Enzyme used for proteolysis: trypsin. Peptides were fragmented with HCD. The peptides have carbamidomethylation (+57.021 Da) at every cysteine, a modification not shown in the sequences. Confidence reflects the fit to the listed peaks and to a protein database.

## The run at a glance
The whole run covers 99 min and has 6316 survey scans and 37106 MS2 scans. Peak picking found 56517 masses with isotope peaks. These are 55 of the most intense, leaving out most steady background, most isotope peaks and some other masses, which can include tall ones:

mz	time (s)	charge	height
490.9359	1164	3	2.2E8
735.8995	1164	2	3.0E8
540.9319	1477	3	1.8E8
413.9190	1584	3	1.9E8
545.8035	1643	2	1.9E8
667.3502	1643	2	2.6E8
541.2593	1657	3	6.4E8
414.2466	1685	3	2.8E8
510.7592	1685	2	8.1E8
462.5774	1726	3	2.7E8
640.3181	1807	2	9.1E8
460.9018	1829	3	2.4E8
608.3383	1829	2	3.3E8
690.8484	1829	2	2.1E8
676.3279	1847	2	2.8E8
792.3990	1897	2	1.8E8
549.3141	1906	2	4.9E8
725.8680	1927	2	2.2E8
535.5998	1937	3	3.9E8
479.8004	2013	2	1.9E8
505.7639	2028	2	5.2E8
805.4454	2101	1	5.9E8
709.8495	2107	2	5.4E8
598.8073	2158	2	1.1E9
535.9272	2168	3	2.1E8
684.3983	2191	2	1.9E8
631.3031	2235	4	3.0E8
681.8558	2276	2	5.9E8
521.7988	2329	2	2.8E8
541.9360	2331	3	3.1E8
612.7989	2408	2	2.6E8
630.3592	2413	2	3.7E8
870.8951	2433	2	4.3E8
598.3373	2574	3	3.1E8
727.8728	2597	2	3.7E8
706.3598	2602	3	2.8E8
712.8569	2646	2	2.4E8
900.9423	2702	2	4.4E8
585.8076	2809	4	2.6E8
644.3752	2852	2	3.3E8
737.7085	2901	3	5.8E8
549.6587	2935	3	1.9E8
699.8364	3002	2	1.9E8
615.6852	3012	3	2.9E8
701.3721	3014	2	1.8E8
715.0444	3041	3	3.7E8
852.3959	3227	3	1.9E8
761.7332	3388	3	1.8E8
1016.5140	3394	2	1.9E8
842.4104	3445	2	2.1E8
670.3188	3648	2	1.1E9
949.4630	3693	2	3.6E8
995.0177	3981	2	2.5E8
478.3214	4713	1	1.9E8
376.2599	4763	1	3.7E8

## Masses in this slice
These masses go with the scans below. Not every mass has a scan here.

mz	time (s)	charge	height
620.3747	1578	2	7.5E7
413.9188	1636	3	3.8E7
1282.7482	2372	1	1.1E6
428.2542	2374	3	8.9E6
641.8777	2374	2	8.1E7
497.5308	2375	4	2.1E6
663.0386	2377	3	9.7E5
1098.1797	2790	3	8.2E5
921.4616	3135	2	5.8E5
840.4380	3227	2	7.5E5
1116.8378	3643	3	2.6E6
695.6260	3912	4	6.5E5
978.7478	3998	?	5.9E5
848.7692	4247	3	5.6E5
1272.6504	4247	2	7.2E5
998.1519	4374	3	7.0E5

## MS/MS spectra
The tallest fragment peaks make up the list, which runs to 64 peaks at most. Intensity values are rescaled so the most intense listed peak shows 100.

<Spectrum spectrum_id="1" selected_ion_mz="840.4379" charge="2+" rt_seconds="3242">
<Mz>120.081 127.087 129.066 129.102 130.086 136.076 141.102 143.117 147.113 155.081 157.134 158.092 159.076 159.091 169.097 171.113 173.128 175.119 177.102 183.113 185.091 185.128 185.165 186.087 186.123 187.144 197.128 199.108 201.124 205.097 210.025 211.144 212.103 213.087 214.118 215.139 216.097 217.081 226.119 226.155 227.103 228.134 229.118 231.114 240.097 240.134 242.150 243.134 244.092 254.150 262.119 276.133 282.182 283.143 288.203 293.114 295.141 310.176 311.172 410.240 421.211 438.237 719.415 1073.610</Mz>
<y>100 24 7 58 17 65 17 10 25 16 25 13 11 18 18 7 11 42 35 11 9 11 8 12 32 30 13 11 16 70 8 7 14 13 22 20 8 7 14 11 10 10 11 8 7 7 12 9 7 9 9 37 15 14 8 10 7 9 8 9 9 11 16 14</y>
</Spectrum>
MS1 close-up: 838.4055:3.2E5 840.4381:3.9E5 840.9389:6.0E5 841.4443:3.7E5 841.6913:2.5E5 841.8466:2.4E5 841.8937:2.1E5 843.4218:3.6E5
Call: GFAIGN[Deamidated]GLTEPAIQYK
How sure: 50%
Other possibilities: none
Peaks accounted for: 120.08 (Imm-F); 129.10 (y1-H2O); 130.09 (y1-NH3); 136.08 (Imm-Y); 147.11 (y1); 177.10 (a2); 205.10 (b2); 242.15 (int AIG); 276.13 (b3); 282.18 (int PAI); 310.18 (y2); 410.24 (int PAIQ); 421.21 (y3-NH3); 438.24 (y3); 719.42 (y6)

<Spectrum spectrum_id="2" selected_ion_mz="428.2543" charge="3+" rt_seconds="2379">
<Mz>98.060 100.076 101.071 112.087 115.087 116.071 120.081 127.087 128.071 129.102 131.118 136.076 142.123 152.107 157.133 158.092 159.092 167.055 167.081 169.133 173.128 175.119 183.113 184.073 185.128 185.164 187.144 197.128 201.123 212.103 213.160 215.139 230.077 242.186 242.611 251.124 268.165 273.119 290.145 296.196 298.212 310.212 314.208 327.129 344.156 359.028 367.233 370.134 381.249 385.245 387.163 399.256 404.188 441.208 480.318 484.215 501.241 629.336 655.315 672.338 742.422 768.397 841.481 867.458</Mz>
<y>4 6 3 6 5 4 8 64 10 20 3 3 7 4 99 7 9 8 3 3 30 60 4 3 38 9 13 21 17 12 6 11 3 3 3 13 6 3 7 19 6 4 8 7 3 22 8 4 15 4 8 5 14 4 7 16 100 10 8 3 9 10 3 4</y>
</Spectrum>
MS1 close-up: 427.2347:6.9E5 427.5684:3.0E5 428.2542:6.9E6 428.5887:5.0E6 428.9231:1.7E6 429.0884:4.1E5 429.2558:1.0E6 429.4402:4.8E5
Call: AILTVLK[Carbamyl]PNDR
How sure: 90%
Other possibilities: none
Peaks accounted for: 112.09 (Imm-R-NH3); 157.13 (a2); 158.09 (y1-NH3); 173.13 (int TV-CO); 175.12 (y1); 183.11 (int TV-H2O); 185.13 (b2); 185.16 (int VL-CO); 187.14 (int LT-CO); 197.13 (int LT-H2O); 201.12 (int TV); 212.10 (int PN); 213.16 (int VL); 215.14 (int LT); 230.08 (int ND); 242.61 (y4-NH3++); 251.12 (y4++); 273.12 (y2-NH3); 290.15 (y2); 296.20 (int LTV-H2O); 298.21 (b3); 314.21 (int LTV); 327.13 (int PND); 381.25 (b4-H2O); 387.16 (y3-NH3); 399.26 (b4); 404.19 (y3); 480.32 (b5-H2O); 484.22 (y4-NH3); 501.24 (y4); 655.32 (y5-NH3); 672.34 (y5); 768.40 (y6-NH3); 867.46 (y7-NH3)

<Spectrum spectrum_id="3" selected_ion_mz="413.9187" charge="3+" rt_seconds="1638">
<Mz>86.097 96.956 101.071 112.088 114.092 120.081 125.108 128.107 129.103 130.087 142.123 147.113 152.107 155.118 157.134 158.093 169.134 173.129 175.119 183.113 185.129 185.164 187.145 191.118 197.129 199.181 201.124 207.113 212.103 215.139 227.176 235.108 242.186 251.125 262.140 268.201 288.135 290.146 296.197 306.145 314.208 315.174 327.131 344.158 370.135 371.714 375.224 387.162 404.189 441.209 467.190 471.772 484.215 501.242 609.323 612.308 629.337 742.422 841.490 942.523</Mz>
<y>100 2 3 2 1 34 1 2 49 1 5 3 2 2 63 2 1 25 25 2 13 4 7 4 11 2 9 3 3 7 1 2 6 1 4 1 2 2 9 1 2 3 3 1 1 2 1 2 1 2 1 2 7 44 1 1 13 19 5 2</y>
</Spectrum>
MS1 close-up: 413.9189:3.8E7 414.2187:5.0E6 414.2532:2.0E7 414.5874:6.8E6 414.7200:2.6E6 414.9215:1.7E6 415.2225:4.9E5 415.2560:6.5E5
Compared with scan 2, this peptide measures about 43.01 Da lighter. Shared peaks include scan 2's b2, y1, y2, y3, y4 and y4++. Shifted by that mass: that scan's y5 to 629.34.
Call: AILTVLKPNDR
How sure: 99%
Other possibilities: none
Peaks accounted for: 86.10 (Imm-L/I); 112.09 (Imm-R-NH3); 157.13 (a2); 158.09 (y1-NH3); 173.13 (int TV-CO); 175.12 (y1); 183.11 (int TV-H2O); 185.13 (b2); 187.15 (int LT-CO); 197.13 (int LT-H2O); 199.18 (int IL-CO); 201.12 (int TV); 212.10 (int PN); 215.14 (int LT); 227.18 (int IL); 242.19 (int LK); 251.13 (y4++); 290.15 (y2); 296.20 (int LTV-H2O); 314.21 (int LTV); 315.17 (y5++); 327.13 (int PND); 371.71 (y6++); 387.16 (y3-NH3); 404.19 (y3); 471.77 (y8++); 484.22 (y4-NH3); 501.24 (y4); 612.31 (y5-NH3); 629.34 (y5); 742.42 (y6); 841.49 (y7)

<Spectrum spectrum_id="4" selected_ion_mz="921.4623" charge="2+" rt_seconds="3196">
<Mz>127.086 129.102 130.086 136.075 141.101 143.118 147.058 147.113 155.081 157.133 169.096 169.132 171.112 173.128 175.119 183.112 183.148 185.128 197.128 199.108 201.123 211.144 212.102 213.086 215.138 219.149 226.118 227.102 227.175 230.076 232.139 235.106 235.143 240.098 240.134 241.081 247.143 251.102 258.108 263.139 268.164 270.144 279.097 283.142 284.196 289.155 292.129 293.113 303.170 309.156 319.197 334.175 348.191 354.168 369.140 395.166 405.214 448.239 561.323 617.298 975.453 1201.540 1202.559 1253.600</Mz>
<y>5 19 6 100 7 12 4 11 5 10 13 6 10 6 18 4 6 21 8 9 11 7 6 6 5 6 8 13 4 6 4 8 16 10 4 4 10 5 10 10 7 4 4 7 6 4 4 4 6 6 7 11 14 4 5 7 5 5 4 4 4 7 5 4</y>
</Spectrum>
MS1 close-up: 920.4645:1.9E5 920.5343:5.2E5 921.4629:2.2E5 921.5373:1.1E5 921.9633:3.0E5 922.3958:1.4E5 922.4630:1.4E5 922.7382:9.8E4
Call: LAYVAVDYEQELETAK
How sure: 90%
Other possibilities: none
Peaks accounted for: 129.10 (y1-H2O); 130.09 (y1-NH3); 136.08 (Imm-Y); 147.11 (y1); 157.13 (a2); 185.13 (b2); 201.12 (y2-NH3); 319.20 (y3); 334.18 (int AYV); 348.19 (b3); 405.21 (int AYVA); 448.24 (y4); 561.32 (y5)

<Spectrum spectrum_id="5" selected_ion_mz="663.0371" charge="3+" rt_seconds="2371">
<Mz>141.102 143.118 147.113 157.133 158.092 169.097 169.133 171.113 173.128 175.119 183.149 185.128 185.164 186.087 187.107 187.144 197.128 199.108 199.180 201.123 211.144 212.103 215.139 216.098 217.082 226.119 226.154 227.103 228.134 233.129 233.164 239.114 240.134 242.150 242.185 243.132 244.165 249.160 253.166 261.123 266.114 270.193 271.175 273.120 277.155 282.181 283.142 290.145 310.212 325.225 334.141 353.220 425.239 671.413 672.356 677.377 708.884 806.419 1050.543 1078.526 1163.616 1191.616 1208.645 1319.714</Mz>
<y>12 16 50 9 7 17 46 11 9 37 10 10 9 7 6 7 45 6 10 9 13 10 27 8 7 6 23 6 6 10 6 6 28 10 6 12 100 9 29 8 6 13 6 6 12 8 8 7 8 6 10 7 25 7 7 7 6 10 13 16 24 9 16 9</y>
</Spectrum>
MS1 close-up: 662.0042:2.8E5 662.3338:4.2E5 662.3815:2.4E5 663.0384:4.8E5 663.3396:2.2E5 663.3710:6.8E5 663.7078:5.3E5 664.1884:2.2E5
Call: LRPYFESGQLKPVLDPK
How sure: 99%
Other possibilities: none
Peaks accounted for: 147.11 (y1); 175.12 (b3-H2O++); 226.15 (y2-H2O); 244.17 (y2); 253.17 (b2-NH3); 270.19 (b2); 273.12 (int SGQ); 310.21 (int PVL); 325.23 (int KPV); 425.24 (int PVLD); 677.38 (b5); 708.88 (b12++); 806.42 (b6); 1050.54 (a9); 1078.53 (b9); 1163.62 (a10); 1191.62 (b10); 1319.71 (b11)

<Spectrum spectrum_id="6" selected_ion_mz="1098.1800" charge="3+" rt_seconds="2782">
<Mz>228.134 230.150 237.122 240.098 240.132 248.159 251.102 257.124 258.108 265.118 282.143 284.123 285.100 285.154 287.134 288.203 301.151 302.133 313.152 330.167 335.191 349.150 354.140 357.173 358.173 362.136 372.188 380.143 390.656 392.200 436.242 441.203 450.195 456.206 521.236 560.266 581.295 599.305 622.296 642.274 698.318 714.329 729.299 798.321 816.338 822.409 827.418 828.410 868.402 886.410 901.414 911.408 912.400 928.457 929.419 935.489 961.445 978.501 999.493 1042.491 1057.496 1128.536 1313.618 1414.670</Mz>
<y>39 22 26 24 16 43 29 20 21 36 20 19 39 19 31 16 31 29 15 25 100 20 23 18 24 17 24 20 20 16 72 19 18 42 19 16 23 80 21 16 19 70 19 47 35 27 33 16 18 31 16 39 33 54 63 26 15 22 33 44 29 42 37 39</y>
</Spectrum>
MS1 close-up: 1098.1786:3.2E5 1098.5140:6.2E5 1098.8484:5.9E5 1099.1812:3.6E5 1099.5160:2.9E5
Call: HM[Oxidation]K[Carbamyl]EGSSIINSTSVNAYTGQAETLDYTSTK
How sure: 80%
Other possibilities: H[Oxidation]MK[Carbamyl]EGSSIINSTSVNAYTGQAETLDYTSTK (10%)
Peaks accounted for (best match): 228.13 (int IN); 230.15 (y2-H2O); 237.12 (int YT-CO); 248.16 (y2); 257.12 (int GQA); 265.12 (int YT); 284.12 (b4-H2O++); 285.10 (b2); 285.15 (int VNA); 287.13 (int TGQ); 301.15 (int K[Carbamyl]E); 302.13 (int AET); 330.17 (int TLD); 335.19 (y3); 349.15 (y6-NH3++); 358.17 (int K[Carbamyl]EG); 362.14 (int DYT-H2O); 372.19 (int SVNA); 380.14 (int DYT); 436.24 (y4); 450.20 (int NAYT); 456.21 (b3); 581.30 (y5-H2O); 599.31 (y5); 622.30 (b11++); 642.27 (b5); 714.33 (y6); 729.30 (b6); 798.32 (b7-H2O); 816.34 (b7); 827.42 (y7); 901.41 (a8); 911.41 (b8-H2O); 912.40 (b8-NH3); 928.46 (y8); 929.42 (b8); 978.50 (b9-CH4SO); 1042.49 (b9); 1057.50 (y9); 1128.54 (y10); 1313.62 (y12); 1414.67 (y13)

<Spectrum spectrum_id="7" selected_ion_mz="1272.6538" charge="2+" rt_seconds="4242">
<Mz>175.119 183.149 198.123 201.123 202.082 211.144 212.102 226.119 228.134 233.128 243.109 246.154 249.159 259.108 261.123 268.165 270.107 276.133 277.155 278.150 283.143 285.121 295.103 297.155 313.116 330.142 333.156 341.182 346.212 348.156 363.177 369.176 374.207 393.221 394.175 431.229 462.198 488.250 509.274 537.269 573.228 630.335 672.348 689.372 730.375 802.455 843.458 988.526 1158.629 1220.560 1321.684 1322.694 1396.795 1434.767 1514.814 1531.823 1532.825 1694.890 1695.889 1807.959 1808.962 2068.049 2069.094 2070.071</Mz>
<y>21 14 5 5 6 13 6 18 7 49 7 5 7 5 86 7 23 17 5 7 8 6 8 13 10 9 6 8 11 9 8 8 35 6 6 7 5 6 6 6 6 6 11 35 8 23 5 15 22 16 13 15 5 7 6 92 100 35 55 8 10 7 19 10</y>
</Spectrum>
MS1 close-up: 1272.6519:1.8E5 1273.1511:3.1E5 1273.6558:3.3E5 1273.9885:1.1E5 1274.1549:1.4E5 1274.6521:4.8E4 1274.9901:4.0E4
Call: FQGGSPYIYPLYGLGELPQAFAR
How sure: 99%
Other possibilities: none
Peaks accounted for: 175.12 (y1); 202.08 (int GGS); 228.13 (int GLG); 243.11 (int QGG); 246.15 (y2); 259.11 (b2-NH3); 276.13 (b2); 297.16 (int PQA); 330.14 (int QGGS); 333.16 (b3); 348.16 (int SPY); 374.21 (int PYI); 393.22 (y3); 431.23 (int PLYG); 537.27 (int PYIY); 672.35 (y6-NH3); 689.37 (y6); 802.46 (y7); 988.53 (y9); 1158.63 (y11); 1321.68 (y12); 1322.69 (y12 iso1); 1434.77 (y13); 1514.81 (y14-NH3); 1531.82 (y14); 1532.83 (y14 iso1); 1694.89 (y15); 1695.89 (y15 iso1); 1807.96 (y16); 1808.96 (y16 iso1)

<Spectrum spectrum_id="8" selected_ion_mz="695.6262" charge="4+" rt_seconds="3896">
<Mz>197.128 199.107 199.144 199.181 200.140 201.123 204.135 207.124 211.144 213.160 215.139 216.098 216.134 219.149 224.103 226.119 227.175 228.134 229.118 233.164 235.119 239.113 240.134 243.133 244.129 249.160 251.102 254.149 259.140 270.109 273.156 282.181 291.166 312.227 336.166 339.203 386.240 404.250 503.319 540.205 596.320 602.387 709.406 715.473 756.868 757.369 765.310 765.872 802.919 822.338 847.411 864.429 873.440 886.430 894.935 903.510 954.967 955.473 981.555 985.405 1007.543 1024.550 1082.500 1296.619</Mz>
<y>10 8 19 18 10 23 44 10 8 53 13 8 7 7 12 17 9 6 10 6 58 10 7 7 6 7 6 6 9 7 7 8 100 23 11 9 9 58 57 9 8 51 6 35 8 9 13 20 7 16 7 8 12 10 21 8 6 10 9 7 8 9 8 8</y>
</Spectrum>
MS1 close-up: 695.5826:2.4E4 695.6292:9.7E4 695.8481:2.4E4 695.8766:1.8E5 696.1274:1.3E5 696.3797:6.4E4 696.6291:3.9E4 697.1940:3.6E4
Call: none found

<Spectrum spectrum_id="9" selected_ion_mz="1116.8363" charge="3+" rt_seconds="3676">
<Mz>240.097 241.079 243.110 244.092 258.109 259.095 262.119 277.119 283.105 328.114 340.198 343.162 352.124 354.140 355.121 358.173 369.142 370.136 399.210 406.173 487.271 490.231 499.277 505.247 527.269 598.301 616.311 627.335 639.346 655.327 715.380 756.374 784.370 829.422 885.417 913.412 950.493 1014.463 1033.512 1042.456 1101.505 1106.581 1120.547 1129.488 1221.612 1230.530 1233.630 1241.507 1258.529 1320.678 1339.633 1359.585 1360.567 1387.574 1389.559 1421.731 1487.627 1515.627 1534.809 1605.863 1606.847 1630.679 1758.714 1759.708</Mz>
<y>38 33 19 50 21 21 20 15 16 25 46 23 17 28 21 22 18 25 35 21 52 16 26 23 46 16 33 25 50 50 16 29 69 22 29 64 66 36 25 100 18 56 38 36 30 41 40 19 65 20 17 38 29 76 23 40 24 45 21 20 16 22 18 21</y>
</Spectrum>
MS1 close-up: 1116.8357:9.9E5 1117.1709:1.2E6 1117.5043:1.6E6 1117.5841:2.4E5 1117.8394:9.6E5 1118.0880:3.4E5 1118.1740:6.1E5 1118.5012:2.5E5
Call: RGGQQQEEESEEQNEGNSVLSGFNVEFLAH
How sure: 99%
Other possibilities: none
Peaks accounted for: 240.10 (int QE-H2O); 243.11 (int QN); 244.09 (int NE); 258.11 (int QE); 259.10 (int EE); 262.12 (int FN); 277.12 (int EF); 340.20 (y3); 343.16 (int NVE); 358.17 (int GNSV); 399.21 (b4); 406.17 (int SGFN); 487.27 (y4); 490.23 (int FNVE); 499.28 (a5); 527.27 (b5); 598.30 (y5-H2O); 616.31 (y5); 627.34 (a6); 655.33 (b6); 715.38 (y6); 756.37 (a7); 784.37 (b7); 829.42 (y7); 885.42 (a8); 913.41 (b8); 1014.46 (a9); 1033.51 (y9); 1042.46 (b9); 1101.51 (y20-H2O++); 1120.55 (y10); 1129.49 (b10); 1230.53 (a11); 1233.63 (y11); 1241.51 (b11-NH3); 1258.53 (b11); 1359.59 (a12); 1387.57 (b12); 1515.63 (b13); 1758.71 (b15); 1759.71 (b15 iso1)

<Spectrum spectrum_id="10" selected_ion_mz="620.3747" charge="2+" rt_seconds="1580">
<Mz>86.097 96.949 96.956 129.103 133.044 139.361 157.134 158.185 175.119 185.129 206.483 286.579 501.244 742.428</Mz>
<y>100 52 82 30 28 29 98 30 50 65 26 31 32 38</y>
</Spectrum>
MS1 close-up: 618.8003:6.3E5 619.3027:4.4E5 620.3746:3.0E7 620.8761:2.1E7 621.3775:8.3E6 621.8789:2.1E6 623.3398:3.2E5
Same neutral mass as scan 3, at another charge. Recurring here: scan 3's b2, y1, y4 and y6.
Call: AILTVLKPNDR
How sure: 80%
Other possibilities: none
Peaks accounted for: 86.10 (Imm-L/I); 157.13 (a2); 175.12 (y1); 185.13 (b2); 501.24 (y4); 742.43 (y6)

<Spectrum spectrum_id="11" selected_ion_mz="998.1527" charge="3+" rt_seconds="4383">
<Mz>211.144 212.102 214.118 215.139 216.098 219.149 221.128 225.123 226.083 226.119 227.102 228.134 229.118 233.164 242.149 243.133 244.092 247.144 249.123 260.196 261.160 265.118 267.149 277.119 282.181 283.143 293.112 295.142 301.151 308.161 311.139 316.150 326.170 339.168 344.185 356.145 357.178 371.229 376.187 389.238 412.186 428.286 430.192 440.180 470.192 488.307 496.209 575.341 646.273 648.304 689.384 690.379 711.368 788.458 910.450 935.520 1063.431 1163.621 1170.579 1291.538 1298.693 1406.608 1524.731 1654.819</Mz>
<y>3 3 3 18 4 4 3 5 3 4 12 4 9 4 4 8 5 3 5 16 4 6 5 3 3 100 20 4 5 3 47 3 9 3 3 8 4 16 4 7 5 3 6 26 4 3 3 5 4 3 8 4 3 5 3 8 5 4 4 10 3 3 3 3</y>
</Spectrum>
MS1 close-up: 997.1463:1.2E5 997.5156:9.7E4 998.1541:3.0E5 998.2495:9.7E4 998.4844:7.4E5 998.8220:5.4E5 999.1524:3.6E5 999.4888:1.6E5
Call: FYEITPEENSQLQDLDIFVNSVEIK plus a sodium ion in place of a proton (+21.982 Da), site not determined
How sure: 40%
Other possibilities: none
Peaks accounted for: 214.12 (int VN); 215.14 (int IT); 216.10 (int SQ); 219.15 (int FV-CO); 225.12 (int EI-H2O); 226.08 (int EN-H2O); 227.10 (int PE); 229.12 (int LD); 233.16 (int IF-CO); 242.15 (int QL); 243.13 (int EI); 244.09 (int EN); 247.14 (int FV); 260.20 (y2); 261.16 (int IF); 265.12 (int YE-CO); 283.14 (a2); 293.11 (int YE); 301.15 (int VNS); 311.14 (b2); 316.15 (int SVE); 356.15 (int PEE); 371.23 (y3-H2O); 376.19 (int DIF); 389.24 (y3); 412.19 (a3); 430.19 (int NSVE); 440.18 (b3); 488.31 (y4); 575.34 (y5); 689.38 (y6); 788.46 (y7); 935.52 (y8); 1163.62 (y10)

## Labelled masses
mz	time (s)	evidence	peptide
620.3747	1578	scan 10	AILTVLKPNDR (uncertain)
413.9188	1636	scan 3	AILTVLKPNDR
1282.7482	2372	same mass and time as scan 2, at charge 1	AILTVLK[Carbamyl]PNDR
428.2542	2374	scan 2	AILTVLK[Carbamyl]PNDR
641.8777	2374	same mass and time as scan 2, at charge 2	AILTVLK[Carbamyl]PNDR
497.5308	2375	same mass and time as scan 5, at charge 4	LRPYFESGQLKPVLDPK
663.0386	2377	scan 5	LRPYFESGQLKPVLDPK
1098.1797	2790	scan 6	HM[Oxidation]K[Carbamyl]EGSSIINSTSVNAYTGQAETLDYTSTK (site uncertain)
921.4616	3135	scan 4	LAYVAVDYEQELETAK
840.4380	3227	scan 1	GFAIGN[Deamidated]GLTEPAIQYK (only a guess)
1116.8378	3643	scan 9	RGGQQQEEESEEQNEGNSVLSGFNVEFLAH
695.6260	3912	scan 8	no label
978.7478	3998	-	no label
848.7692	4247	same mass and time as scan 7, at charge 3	FQGGSPYIYPLYGLGELPQAFAR
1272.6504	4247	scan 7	FQGGSPYIYPLYGLGELPQAFAR
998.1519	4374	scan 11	FYEITPEENSQLQDLDIFVNSVEIK and a sodium ion in place of a proton (+21.982 Da), position not fixed by the fragments (only a guess)